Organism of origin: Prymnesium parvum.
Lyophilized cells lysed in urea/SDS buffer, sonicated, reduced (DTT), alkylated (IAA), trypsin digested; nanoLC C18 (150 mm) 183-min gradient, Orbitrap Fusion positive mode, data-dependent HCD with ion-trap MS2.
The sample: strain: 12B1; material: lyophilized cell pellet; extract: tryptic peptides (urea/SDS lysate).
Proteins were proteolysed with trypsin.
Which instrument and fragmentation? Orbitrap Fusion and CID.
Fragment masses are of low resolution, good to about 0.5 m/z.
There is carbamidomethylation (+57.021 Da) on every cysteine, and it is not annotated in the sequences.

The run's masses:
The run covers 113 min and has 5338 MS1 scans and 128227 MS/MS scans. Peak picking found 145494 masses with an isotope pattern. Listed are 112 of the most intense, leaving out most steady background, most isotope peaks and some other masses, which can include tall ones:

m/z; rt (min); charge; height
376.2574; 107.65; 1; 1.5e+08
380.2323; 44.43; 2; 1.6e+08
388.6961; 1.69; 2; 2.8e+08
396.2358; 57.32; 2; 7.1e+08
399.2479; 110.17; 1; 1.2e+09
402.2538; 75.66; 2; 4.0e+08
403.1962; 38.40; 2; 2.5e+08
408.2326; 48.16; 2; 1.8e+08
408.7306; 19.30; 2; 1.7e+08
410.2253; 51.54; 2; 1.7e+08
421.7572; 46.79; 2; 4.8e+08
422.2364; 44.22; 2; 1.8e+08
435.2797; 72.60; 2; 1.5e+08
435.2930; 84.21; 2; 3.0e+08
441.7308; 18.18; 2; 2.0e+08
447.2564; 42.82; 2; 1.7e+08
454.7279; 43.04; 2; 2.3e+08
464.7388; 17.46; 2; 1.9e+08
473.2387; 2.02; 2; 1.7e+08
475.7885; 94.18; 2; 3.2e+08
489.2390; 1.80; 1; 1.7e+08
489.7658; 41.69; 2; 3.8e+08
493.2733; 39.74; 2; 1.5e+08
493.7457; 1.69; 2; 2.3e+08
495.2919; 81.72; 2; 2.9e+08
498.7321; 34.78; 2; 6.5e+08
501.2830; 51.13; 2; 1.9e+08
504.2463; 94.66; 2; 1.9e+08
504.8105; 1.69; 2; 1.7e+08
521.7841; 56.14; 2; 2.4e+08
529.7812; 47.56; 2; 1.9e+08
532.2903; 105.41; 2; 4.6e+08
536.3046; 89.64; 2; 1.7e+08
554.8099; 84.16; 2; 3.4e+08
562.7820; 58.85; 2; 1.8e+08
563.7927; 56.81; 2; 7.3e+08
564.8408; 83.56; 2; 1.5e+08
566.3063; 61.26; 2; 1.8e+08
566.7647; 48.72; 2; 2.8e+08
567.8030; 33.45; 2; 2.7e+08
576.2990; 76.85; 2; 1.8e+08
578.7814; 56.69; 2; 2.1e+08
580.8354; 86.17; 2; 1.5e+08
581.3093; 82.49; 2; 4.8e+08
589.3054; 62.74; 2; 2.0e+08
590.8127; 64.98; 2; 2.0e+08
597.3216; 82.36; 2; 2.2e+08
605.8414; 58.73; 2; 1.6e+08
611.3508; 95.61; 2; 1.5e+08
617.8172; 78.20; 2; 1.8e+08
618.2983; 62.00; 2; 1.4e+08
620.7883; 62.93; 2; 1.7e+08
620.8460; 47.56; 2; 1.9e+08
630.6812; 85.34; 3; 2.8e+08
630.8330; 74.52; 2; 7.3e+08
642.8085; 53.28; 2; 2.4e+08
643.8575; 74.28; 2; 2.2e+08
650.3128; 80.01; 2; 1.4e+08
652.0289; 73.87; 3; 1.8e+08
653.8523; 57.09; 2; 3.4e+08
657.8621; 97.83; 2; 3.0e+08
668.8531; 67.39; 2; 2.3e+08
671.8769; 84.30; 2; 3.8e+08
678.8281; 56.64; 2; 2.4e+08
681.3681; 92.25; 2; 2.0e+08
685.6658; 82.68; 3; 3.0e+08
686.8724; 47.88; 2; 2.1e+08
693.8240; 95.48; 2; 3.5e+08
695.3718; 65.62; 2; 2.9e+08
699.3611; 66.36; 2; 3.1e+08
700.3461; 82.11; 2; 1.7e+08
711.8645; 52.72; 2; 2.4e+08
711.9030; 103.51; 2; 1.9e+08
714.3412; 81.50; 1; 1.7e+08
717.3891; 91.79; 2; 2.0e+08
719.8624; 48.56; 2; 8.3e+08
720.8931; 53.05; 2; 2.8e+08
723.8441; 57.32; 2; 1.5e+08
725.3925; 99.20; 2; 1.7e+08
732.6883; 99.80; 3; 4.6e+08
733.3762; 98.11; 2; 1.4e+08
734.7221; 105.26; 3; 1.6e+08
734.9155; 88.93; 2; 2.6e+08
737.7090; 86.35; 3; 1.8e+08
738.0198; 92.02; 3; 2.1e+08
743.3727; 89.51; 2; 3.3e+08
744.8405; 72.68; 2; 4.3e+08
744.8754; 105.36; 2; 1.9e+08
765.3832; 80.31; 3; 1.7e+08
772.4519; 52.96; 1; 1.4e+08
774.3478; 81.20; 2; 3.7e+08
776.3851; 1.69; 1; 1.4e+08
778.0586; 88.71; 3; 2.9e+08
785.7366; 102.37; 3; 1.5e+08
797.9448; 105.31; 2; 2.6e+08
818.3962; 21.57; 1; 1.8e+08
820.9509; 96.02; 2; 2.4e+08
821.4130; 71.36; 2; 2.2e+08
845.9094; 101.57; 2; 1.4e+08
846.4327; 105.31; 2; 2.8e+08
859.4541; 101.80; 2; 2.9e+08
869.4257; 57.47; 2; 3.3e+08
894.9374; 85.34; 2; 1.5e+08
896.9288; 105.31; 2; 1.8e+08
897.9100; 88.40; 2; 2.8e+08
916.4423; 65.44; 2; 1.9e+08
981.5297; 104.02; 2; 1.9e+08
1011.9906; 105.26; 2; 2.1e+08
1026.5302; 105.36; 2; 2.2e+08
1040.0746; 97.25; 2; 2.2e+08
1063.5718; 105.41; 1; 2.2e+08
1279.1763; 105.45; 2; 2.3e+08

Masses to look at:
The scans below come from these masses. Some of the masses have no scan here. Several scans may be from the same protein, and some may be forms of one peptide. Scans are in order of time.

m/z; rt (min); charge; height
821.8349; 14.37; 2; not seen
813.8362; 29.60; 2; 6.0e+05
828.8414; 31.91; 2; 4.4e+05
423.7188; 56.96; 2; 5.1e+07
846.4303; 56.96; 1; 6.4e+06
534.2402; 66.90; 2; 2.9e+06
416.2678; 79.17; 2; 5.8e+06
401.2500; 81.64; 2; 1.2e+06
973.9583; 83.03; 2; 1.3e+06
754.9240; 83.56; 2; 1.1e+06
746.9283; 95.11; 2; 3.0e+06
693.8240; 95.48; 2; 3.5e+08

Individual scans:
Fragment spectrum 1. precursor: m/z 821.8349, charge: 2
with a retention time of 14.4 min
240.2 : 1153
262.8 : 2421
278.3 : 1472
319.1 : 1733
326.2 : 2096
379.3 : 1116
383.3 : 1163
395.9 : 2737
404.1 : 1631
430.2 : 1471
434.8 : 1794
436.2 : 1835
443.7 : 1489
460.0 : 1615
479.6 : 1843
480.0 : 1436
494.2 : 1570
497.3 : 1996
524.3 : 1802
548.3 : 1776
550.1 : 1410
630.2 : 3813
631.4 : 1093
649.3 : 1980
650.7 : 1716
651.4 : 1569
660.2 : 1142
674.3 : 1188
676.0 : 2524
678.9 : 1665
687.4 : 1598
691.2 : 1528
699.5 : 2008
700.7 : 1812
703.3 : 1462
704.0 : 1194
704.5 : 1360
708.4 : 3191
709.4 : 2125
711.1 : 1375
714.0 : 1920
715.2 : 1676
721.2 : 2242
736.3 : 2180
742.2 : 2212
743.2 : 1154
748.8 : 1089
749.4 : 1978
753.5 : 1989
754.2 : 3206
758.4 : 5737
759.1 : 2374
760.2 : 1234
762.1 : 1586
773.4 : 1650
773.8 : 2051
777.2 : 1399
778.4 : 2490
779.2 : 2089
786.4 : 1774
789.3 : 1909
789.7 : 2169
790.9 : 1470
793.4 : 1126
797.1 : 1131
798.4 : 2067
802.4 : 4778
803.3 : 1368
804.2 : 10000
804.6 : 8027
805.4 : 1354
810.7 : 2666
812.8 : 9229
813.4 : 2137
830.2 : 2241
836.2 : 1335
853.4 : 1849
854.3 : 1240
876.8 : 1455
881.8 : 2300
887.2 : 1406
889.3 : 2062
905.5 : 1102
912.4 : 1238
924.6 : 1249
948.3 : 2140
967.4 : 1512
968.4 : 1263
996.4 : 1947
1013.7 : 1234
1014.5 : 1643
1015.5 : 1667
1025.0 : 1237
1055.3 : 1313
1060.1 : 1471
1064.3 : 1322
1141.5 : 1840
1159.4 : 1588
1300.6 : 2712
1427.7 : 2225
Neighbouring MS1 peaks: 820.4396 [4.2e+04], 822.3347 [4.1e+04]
Peptide matches:
  QSAGSAM(ox)ESESGTCPK: 90%
From: EF-hand domain-containing protein (AB1Y20_013495, A0AB34IG11)
Assigned peaks: {"812.8": "precursor-H2O++", "778.4": "y7 or b8", "1427.7": "y14", "326.2": "b4-H2O", "649.3": "b7 or y6", "1141.5": "y10"}

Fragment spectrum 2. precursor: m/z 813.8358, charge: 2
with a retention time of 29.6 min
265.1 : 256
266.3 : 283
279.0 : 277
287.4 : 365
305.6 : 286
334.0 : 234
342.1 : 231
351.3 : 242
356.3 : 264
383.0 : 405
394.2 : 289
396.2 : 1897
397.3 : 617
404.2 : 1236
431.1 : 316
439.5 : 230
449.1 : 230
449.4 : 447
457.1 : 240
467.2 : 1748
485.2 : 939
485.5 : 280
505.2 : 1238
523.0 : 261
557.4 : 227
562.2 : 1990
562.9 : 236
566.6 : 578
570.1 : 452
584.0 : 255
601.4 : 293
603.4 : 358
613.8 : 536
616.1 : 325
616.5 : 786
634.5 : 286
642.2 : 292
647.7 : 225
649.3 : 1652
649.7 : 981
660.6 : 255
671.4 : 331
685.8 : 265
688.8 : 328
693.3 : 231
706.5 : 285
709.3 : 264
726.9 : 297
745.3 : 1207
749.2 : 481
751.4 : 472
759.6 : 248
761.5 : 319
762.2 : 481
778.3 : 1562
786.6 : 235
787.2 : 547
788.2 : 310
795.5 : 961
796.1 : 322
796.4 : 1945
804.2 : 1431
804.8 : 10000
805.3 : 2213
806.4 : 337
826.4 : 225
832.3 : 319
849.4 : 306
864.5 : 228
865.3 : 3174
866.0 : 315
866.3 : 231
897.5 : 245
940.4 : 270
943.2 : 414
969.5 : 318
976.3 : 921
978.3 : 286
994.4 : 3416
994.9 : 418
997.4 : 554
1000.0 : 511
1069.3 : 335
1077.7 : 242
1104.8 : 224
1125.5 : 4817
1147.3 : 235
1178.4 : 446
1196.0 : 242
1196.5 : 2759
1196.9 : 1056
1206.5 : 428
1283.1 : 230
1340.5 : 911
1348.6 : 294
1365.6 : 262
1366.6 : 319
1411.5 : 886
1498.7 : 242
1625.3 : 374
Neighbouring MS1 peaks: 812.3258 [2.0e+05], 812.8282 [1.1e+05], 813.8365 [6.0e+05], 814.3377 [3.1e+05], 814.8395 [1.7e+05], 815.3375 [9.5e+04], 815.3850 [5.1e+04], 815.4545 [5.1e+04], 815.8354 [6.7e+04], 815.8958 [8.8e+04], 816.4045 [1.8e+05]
Peptide matches:
  QSAGSAMESESGTCPK: 99%
From: EF-hand domain-containing protein (AB1Y20_013495, A0AB34IG11)
Assigned peaks: {"804.8": "precursor-H2O++", "1125.5": "y10", "994.4": "y9", "865.3": "y8", "1196.5": "y11", "562.2": "y5", "649.3": "y6", "778.3": "y7", "505.2": "y4", "404.2": "y3", "745.3": "b8-NH3", "485.2": "b6-NH3", "976.3": "y9-H2O", "1340.5": "y13", "1411.5": "y14", "762.2": "b8", "1178.4": "y11-H2O", "1206.5": "b13-NH3", "616.1": "b7-NH3", "832.3": "b9-NH3", "431.1": "b5", "849.4": "b9", "978.3": "b10", "1365.6": "b14-H2O", "1498.7": "y15"}

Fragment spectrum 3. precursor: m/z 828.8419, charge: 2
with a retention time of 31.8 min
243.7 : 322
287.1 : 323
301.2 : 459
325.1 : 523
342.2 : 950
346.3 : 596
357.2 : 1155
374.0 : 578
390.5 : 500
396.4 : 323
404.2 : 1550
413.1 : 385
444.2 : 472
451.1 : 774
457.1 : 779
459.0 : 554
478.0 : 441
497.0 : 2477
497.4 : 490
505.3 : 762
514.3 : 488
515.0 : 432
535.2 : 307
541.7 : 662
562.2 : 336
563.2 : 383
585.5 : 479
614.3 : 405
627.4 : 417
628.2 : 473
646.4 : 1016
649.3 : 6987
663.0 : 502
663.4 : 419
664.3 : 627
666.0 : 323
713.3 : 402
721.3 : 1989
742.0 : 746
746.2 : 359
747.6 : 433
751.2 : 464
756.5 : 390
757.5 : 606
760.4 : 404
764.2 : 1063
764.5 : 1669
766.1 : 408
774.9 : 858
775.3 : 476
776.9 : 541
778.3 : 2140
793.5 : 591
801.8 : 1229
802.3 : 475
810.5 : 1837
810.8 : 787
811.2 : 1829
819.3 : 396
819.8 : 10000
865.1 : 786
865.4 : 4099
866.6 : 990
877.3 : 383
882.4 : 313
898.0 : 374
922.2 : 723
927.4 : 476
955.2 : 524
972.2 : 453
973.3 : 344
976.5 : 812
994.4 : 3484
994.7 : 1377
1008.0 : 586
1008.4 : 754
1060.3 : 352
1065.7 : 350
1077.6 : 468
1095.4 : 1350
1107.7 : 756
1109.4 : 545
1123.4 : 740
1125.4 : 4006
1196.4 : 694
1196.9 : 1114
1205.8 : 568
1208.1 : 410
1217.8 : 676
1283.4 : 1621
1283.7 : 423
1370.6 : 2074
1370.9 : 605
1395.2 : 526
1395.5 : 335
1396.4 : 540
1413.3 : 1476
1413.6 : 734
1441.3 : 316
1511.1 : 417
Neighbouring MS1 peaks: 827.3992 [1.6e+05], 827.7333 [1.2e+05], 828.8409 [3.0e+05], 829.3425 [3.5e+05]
Peptide matches:
  QSASSAMESESGTCPK: 99%
From: EF-hand domain-containing protein (AB1Y20_013495, A0AB34IG11)
Assigned peaks: {"819.8": "precursor-H2O++", "649.3": "y6", "865.4": "y8", "1125.4": "y10", "994.4": "y9", "778.3": "y7", "1370.6": "y13", "721.3": "y14++", "1283.4": "y12", "404.2": "y3", "1095.4": "b11", "357.2": "b4-NH3", "646.4": "b7-NH3", "866.6": "y8 isotope", "976.5": "y9-H2O", "505.3": "y4", "1008.4": "b10", "1413.6": "b14", "1196.4": "y11", "1396.4": "b14-NH3", "514.3": "b6-H2O", "775.3": "b8-NH3", "444.2": "b5-NH3", "663.4": "b7", "760.4": "y7-H2O", "563.2": "y10++", "562.2": "y5", "1395.5": "b14-H2O", "287.1": "b3"}

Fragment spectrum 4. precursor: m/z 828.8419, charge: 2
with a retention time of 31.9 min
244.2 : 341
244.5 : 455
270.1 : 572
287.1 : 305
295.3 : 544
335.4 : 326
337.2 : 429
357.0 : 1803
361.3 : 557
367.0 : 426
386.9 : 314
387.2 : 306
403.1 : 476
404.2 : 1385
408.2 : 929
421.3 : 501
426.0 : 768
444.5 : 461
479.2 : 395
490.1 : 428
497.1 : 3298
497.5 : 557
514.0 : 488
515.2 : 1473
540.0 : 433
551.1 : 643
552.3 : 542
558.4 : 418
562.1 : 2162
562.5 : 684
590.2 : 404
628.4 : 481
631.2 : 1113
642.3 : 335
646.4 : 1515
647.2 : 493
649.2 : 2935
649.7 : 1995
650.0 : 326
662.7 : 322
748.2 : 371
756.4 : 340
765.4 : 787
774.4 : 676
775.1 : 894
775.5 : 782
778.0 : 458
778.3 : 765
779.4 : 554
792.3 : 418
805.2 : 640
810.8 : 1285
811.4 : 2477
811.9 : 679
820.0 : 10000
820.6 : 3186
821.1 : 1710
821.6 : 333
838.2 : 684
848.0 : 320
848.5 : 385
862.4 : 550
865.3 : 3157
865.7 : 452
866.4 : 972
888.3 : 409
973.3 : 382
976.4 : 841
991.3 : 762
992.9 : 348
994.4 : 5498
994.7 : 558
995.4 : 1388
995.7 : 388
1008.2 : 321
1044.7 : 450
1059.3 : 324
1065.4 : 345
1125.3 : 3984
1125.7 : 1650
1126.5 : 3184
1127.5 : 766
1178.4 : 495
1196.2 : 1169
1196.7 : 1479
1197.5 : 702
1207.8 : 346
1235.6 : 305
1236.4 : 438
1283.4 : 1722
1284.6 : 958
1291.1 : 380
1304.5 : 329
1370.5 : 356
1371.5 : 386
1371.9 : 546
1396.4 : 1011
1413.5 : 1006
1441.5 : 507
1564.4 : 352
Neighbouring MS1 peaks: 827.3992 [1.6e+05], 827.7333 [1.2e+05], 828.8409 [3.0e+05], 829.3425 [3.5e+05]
The same precursor as scan 3 and at about the same time. Shared peaks include that scan's y6, y7, y8, y9, y10, y11, y12 and y13.
Peptide matches:
  QSASSAMESESGTCPK: 99%
From: EF-hand domain-containing protein (AB1Y20_013495, A0AB34IG11)
Assigned peaks: {"820.0": "precursor-H2O++", "994.4": "y9", "1125.3": "y10", "865.3": "y8", "649.2": "y6", "562.1": "y5", "357.0": "b4-NH3", "1283.4": "y12", "646.4": "b7-NH3", "1196.7": "y11", "515.2": "b6-NH3", "404.2": "y3", "631.2": "y6-H2O", "1396.4": "b14-NH3", "1413.5": "b14", "775.1": "b8-NH3", "976.4": "y9-H2O", "778.3": "y7", "991.3": "b10-NH3", "270.1": "b3-NH3", "862.4": "b9-NH3", "1441.5": "y14", "1178.4": "y11-H2O", "647.2": "b7-NH3 isotope", "514.0": "b6-H2O", "1236.4": "b13-NH3", "792.3": "b8", "1370.5": "y13", "244.2": "y2", "1008.2": "b10", "387.2": "y3-NH3", "287.1": "b3", "1235.6": "b13-H2O"}

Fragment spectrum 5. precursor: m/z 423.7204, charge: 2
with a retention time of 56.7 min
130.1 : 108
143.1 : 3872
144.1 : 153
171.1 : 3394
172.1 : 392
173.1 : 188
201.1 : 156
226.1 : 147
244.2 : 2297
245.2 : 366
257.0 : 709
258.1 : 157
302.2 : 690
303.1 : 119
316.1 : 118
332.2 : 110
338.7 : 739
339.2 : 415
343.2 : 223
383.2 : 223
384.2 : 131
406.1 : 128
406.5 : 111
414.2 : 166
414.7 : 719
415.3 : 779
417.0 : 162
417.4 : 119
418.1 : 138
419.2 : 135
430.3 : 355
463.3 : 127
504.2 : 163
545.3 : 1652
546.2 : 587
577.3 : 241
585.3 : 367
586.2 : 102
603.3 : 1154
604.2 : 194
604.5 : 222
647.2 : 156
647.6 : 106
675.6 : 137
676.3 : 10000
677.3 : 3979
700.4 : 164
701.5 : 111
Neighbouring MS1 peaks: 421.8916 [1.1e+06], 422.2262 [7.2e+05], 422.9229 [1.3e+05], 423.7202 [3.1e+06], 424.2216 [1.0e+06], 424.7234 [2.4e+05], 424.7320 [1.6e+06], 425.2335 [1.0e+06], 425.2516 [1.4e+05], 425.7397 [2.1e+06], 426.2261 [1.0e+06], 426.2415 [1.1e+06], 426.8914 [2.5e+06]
Peptide matches:
  GIMDSVPK: 99%
From: PS II complex 12 kDa extrinsic protein (AB1Y20_000333, A0AB34K923)
Assigned peaks: {"676.3": "y6", "677.3": "y6 isotope", "143.1": "a2", "171.1": "b2", "244.2": "y2", "545.3": "y5", "603.3": "b6", "338.7": "y6++", "414.7": "precursor-H2O++", "302.2": "b3", "546.2": "y5 isotope", "585.3": "b6-H2O", "430.3": "y4", "343.2": "y3", "604.2": "b6 isotope", "586.2": "b6-H2O isotope"}

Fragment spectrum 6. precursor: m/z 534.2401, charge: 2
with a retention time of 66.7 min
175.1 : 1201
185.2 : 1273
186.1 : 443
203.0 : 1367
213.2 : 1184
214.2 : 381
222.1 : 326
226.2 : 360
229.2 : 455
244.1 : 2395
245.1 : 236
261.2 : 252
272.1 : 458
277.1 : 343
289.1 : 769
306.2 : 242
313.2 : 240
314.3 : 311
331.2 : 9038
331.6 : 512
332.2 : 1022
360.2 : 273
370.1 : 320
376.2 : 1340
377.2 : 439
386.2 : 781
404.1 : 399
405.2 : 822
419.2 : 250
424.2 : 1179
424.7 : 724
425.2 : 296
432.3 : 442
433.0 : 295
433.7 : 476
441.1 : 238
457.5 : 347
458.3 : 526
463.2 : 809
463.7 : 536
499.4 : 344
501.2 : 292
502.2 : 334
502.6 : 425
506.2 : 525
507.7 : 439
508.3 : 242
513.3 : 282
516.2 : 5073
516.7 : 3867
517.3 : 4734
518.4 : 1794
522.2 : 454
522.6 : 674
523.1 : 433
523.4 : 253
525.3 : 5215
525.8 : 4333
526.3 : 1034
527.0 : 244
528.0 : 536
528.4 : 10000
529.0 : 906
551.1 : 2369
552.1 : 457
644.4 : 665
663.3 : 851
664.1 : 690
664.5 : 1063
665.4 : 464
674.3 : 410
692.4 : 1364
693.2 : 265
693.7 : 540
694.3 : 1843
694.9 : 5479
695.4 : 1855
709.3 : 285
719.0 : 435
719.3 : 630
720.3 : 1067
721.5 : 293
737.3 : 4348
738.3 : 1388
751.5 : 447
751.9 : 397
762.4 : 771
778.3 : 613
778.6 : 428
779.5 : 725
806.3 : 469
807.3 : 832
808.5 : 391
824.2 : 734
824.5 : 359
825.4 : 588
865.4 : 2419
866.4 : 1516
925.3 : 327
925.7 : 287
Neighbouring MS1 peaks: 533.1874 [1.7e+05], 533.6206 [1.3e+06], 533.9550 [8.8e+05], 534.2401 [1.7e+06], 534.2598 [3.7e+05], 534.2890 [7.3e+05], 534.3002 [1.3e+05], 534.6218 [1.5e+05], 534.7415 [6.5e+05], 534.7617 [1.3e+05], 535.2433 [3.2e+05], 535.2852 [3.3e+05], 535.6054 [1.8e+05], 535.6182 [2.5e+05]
Peptide matches:
  DSSNFWSPK: 99%
From: PS II complex 12 kDa extrinsic protein (AB1Y20_000333, A0AB34K923)
Assigned peaks: {"331.2": "y3", "525.3": "precursor-H2O++", "737.3": "b6", "865.4": "y7", "244.1": "y2", "551.1": "b5", "866.4": "y7 isotope", "738.3": "b6 isotope", "203.0": "b2", "175.1": "a2", "424.2": "y7-H2O++", "720.3": "b6-NH3", "807.3": "b7-NH3", "719.3": "b6-H2O", "778.3": "y6", "806.3": "b7-H2O", "272.1": "b3-H2O", "552.1": "b5 isotope", "404.1": "b4", "808.5": "b7-NH3 isotope", "226.2": "y2-H2O", "721.5": "b6-NH3 isotope", "313.2": "y3-H2O"}

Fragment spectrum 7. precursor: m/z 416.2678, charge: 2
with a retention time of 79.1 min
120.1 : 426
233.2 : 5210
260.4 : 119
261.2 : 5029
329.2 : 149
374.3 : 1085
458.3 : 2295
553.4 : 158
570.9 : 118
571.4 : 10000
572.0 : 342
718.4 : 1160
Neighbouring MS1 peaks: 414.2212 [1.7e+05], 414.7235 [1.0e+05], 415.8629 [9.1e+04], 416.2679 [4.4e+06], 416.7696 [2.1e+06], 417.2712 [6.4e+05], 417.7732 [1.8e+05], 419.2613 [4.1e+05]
Peptide matches:
  LFLPITK: 99%
From: CFA20 domain-containing protein (AB1Y20_022849, A0AB34JEJ0)
Assigned peaks: {"571.4": "y5", "233.2": "a2", "261.2": "b2", "458.3": "y4", "718.4": "y6", "374.3": "b3", "120.1": "Imm-F", "553.4": "y5-H2O"}

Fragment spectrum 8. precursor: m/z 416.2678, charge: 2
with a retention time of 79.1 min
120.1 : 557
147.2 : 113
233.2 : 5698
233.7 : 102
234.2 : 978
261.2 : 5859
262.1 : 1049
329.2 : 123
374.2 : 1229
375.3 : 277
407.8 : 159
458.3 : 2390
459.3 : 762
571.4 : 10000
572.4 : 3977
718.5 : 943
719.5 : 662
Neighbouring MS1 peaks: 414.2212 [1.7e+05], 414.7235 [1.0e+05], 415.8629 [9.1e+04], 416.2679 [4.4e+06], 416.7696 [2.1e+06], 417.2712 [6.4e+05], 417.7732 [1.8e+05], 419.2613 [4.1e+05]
Same precursor as scan 7 and at about the same time. The peaks in common include that scan's b2, b3, y4, y5 and y6.
Peptide matches:
  LFLPITK: 99%
From: CFA20 domain-containing protein (AB1Y20_022849, A0AB34JEJ0)
Assigned peaks: {"571.4": "y5", "261.2": "b2", "233.2": "a2", "572.4": "y5 isotope", "458.3": "y4", "374.2": "b3", "718.5": "y6", "459.3": "y4 isotope", "120.1": "Imm-F", "375.3": "b3 isotope", "147.2": "y1"}

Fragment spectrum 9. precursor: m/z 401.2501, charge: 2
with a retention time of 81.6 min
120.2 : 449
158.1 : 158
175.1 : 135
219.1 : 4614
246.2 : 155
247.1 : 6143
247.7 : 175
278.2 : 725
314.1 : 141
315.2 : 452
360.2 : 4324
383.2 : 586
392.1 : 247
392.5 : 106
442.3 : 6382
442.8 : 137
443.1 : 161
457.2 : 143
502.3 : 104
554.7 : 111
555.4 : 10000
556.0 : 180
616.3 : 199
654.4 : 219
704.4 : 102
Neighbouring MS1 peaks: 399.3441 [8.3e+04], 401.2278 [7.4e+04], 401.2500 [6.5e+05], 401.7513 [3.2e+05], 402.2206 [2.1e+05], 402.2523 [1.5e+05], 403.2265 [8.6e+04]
Peptide matches:
  FVLPGIR: 98%
From: Uncharacterized protein (AB1Y20_009686, A0AB34K581)
Assigned peaks: {"555.4": "y5", "442.3": "y4", "247.1": "b2", "219.1": "a2", "360.2": "b3", "278.2": "y5++", "654.4": "y6", "175.1": "y1"}

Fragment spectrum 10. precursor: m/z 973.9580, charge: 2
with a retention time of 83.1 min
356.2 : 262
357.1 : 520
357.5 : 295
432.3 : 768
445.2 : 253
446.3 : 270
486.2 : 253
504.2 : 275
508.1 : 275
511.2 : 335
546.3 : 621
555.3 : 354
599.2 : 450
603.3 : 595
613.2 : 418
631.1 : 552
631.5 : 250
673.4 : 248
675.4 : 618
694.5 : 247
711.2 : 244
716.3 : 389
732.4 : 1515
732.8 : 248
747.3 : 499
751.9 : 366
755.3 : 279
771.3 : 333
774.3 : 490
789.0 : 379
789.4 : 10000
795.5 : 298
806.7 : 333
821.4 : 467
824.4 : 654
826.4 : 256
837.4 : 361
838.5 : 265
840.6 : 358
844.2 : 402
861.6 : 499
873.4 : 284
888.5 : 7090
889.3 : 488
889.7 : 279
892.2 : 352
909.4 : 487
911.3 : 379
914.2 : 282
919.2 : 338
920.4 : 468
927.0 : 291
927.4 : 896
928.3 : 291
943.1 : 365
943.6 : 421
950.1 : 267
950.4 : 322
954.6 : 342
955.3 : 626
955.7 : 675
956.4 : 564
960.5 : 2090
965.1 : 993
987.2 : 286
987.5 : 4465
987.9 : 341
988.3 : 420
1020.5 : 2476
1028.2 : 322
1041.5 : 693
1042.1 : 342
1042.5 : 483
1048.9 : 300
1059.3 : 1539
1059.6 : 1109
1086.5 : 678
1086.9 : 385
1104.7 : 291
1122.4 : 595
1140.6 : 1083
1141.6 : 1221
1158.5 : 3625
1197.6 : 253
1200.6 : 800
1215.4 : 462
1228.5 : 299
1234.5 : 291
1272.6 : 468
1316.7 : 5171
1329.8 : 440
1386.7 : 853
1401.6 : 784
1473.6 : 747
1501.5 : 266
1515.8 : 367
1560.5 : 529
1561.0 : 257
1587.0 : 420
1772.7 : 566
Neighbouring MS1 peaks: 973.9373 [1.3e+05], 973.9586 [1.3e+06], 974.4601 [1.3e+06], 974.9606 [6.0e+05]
Peptide matches:
  ADLSSSGENVVVGGENAWR: 99%
From: Uncharacterized protein (AB1Y20_007039, A0AB34J015)
Assigned peaks: {"789.4": "y7", "888.5": "y8", "987.5": "y9", "1158.5": "b12", "960.5": "b10", "1059.3": "b11", "732.4": "y6", "1141.6": "b12-NH3", "1140.6": "b12-H2O", "965.1": "precursor-H2O++", "1386.7": "y13", "1200.6": "y11", "1401.6": "b15", "432.3": "y3", "1473.6": "y14", "1041.5": "b11-H2O", "1086.5": "y10", "824.4": "y16++", "546.3": "y4", "675.4": "y5", "1772.7": "b18", "747.3": "b8", "889.3": "y8 isotope", "1272.6": "b14", "844.2": "b9-NH3", "1515.8": "b16", "446.3": "a5", "1197.6": "b13-H2O"}

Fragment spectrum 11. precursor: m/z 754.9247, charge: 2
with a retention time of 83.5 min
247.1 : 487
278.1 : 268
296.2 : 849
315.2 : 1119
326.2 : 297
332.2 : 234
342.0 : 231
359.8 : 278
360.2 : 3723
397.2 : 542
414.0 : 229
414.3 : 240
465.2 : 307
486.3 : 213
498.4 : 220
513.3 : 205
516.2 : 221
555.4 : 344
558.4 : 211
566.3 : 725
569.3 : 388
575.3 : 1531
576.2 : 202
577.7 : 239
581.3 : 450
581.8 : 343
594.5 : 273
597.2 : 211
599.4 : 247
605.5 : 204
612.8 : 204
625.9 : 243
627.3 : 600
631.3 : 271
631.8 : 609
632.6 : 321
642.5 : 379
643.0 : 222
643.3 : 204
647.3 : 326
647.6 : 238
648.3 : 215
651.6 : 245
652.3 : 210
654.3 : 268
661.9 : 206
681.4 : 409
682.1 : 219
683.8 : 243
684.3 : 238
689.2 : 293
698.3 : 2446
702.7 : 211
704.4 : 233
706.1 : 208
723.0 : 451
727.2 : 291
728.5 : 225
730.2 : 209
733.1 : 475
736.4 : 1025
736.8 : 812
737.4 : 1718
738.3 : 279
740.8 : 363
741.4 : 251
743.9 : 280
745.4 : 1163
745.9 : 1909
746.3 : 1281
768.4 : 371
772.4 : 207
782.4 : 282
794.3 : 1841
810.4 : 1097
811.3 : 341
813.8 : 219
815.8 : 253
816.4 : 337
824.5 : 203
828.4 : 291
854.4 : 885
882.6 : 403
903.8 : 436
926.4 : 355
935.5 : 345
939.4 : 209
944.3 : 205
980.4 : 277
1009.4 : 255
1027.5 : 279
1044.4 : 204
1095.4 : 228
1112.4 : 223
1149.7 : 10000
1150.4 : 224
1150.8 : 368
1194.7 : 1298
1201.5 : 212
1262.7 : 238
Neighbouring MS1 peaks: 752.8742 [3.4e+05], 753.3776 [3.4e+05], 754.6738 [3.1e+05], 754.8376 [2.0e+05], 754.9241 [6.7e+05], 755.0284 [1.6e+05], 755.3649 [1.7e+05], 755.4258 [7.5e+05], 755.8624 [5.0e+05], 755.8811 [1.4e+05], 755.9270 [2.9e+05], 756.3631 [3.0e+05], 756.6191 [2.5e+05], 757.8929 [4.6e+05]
Peptide matches:
  M(ox)VIPGLNSPGLVPAK: 99%
From: PS II complex 12 kDa extrinsic protein (AB1Y20_000333, A0AB34K923)
Assigned peaks: {"1149.7": "y12", "360.2": "b3", "745.9": "precursor-H2O++", "575.3": "y12++", "1194.7": "b12", "315.2": "y3", "810.4": "b8-H2O", "627.3": "b6", "397.2": "y4-NH3", "247.1": "b2", "768.4": "y8", "828.4": "b8", "741.4": "b7", "599.4": "a6", "414.3": "y4", "1262.7": "y13", "332.2": "a3", "486.3": "a5"}

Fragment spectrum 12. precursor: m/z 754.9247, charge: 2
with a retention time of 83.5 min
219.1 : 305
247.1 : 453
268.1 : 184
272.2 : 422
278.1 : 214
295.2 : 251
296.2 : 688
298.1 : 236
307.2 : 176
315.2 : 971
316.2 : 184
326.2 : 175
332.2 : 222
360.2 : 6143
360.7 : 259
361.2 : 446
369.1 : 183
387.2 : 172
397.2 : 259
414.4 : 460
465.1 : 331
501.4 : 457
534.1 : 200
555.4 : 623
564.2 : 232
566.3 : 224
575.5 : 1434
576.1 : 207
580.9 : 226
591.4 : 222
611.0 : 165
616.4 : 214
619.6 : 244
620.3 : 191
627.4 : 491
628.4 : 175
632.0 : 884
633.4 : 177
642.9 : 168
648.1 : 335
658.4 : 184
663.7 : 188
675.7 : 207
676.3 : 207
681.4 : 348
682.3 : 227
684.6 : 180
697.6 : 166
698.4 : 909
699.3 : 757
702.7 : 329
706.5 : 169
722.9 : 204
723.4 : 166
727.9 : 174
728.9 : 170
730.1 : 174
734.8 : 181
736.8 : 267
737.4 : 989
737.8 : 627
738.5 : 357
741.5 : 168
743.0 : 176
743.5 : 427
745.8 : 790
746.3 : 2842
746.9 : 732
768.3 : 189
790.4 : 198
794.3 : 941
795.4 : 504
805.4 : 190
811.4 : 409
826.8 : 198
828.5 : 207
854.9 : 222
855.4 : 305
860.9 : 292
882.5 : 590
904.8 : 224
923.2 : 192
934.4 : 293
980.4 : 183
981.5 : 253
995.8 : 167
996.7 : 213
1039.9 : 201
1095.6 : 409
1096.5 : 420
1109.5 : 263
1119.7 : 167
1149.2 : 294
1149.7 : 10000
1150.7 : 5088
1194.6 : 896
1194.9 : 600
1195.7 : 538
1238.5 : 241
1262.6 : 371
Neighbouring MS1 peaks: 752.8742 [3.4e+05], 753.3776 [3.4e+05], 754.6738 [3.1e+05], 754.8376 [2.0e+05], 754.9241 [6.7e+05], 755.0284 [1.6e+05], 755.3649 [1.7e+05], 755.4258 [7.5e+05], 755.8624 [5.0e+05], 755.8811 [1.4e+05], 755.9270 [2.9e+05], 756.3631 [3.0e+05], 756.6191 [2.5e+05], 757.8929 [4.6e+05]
Same precursor as scan 11 and at about the same time. The peaks in common include scan 11's b3, b6, b8, b12, y3, y4, y12 and y12++.
Peptide matches:
  M(ox)VIPGLNSPGLVPAK: 99%
From: PS II complex 12 kDa extrinsic protein (AB1Y20_000333, A0AB34K923)
Assigned peaks: {"1149.7": "y12", "360.2": "b3", "1150.7": "y12 isotope", "575.5": "y12++", "315.2": "y3", "1194.6": "b12", "632.0": "y13++", "882.5": "y9", "627.4": "b6", "414.4": "y4", "247.1": "b2", "811.4": "b8-NH3", "1095.6": "b11", "219.1": "a2", "397.2": "y4-NH3", "332.2": "a3", "828.5": "b8", "628.4": "b6 isotope"}

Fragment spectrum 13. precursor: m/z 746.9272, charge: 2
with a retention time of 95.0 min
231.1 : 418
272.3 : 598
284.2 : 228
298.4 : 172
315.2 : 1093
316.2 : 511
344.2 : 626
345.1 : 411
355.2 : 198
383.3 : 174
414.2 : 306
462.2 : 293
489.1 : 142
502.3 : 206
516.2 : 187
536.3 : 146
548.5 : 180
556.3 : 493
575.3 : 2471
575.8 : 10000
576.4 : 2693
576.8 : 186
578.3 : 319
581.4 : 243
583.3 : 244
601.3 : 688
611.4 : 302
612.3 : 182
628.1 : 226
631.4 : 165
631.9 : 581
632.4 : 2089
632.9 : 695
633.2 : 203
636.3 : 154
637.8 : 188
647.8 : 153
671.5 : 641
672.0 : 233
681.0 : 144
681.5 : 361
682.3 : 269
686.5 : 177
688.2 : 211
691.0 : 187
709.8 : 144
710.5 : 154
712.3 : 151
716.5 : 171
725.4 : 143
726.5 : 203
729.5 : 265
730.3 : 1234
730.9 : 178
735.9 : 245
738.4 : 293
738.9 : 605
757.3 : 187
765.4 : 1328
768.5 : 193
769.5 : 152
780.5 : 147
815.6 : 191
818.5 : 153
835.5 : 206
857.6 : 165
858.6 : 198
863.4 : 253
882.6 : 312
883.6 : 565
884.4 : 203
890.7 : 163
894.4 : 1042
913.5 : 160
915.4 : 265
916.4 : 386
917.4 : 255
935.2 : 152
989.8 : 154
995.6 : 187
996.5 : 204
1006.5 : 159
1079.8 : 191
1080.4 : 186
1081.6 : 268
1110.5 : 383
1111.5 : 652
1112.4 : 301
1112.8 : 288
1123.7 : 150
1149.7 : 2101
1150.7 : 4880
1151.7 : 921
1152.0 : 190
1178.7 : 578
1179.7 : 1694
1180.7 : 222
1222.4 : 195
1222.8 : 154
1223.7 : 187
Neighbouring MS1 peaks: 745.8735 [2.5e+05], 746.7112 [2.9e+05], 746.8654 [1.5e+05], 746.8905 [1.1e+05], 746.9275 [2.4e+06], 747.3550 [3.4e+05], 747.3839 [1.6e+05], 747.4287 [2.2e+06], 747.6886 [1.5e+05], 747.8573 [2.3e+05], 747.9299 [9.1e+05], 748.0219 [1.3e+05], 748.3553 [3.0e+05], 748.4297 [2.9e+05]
Relative to scan 11, the neutral mass is about 16.00 Da lighter. Recurring here: scan 11's y3, y4, y12 and y12++. Moved by the same mass: that scan's b2 to 231.1, b3 to 344.2, b6 to 611.4, b12 to 1178.7.
Peptide matches:
  MVIPGLNSPGLVPAK: 99%
From: PS II complex 12 kDa extrinsic protein (AB1Y20_000333, A0AB34K923)
Assigned peaks: {"1150.7": "a12", "575.3": "y12++", "1149.7": "y12", "315.2": "y3", "344.2": "b3", "631.9": "y13++", "1178.7": "b12", "231.1": "b2", "882.6": "y9", "414.2": "y4", "611.4": "b6", "583.3": "a6"}

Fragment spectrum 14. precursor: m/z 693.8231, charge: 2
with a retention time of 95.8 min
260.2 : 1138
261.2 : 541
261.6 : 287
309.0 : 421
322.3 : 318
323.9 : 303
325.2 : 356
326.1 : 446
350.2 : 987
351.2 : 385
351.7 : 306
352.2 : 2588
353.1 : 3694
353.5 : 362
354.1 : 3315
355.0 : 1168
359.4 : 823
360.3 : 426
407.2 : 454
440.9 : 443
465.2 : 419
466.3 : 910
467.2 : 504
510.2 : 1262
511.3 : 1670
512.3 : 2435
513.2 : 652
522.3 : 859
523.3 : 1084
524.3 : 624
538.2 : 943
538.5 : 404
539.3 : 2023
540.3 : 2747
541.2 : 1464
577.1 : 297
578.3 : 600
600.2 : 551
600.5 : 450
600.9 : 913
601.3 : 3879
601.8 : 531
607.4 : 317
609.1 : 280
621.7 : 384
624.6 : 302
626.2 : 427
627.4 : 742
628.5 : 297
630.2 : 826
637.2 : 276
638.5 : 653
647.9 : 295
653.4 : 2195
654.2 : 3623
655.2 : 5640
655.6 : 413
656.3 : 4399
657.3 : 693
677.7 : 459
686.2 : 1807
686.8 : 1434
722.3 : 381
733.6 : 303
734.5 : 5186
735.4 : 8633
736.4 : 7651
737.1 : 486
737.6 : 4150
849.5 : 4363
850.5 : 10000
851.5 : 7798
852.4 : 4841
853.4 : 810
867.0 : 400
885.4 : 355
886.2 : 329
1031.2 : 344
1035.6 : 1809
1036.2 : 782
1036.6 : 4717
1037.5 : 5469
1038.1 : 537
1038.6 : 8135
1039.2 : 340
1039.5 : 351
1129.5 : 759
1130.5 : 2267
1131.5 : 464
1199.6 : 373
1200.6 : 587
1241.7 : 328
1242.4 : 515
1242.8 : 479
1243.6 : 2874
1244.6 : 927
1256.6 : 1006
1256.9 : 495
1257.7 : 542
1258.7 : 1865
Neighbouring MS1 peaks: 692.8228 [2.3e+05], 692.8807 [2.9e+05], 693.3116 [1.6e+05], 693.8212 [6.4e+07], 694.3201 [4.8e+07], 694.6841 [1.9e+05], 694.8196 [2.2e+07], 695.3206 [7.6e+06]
Peptide matches: unknown

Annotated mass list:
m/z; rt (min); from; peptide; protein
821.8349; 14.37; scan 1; QSAGSAM(ox)ESESGTCPK; EF-hand domain-containing protein (A0AB34IG11)
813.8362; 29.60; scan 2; QSAGSAMESESGTCPK; EF-hand domain-containing protein (A0AB34IG11)
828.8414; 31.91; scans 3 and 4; QSASSAMESESGTCPK; EF-hand domain-containing protein (A0AB34IG11)
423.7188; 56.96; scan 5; GIMDSVPK; PS II complex 12 kDa extrinsic protein (A0AB34K923)
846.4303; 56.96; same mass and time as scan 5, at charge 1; GIMDSVPK; PS II complex 12 kDa extrinsic protein (A0AB34K923)
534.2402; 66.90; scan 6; DSSNFWSPK; PS II complex 12 kDa extrinsic protein (A0AB34K923)
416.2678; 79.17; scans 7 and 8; LFLPITK; CFA20 domain-containing protein (A0AB34JEJ0)
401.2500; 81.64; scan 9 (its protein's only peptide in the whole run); FVLPGIR; Uncharacterized protein (A0AB34K581) (rests on one peptide)
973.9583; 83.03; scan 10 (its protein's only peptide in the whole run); ADLSSSGENVVVGGENAWR; Uncharacterized protein (A0AB34J015) (rests on one peptide)
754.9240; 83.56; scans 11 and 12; M(ox)VIPGLNSPGLVPAK; PS II complex 12 kDa extrinsic protein (A0AB34K923)
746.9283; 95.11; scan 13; MVIPGLNSPGLVPAK; PS II complex 12 kDa extrinsic protein (A0AB34K923)
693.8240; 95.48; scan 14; no label; -

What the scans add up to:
- Scans 1, 2, 3 and 4: 2 peptides of EF-hand domain-containing protein (AB1Y20_013495, A0AB34IG11). These scans cover residues 47-62 and 267-282 of its 331 residues.
- Scans 5, 6, 11, 12 and 13: 3 peptides of PS II complex 12 kDa extrinsic protein (AB1Y20_000333, A0AB34K923). These scans cover residues 61-75 and 95-111 of its 127 residues.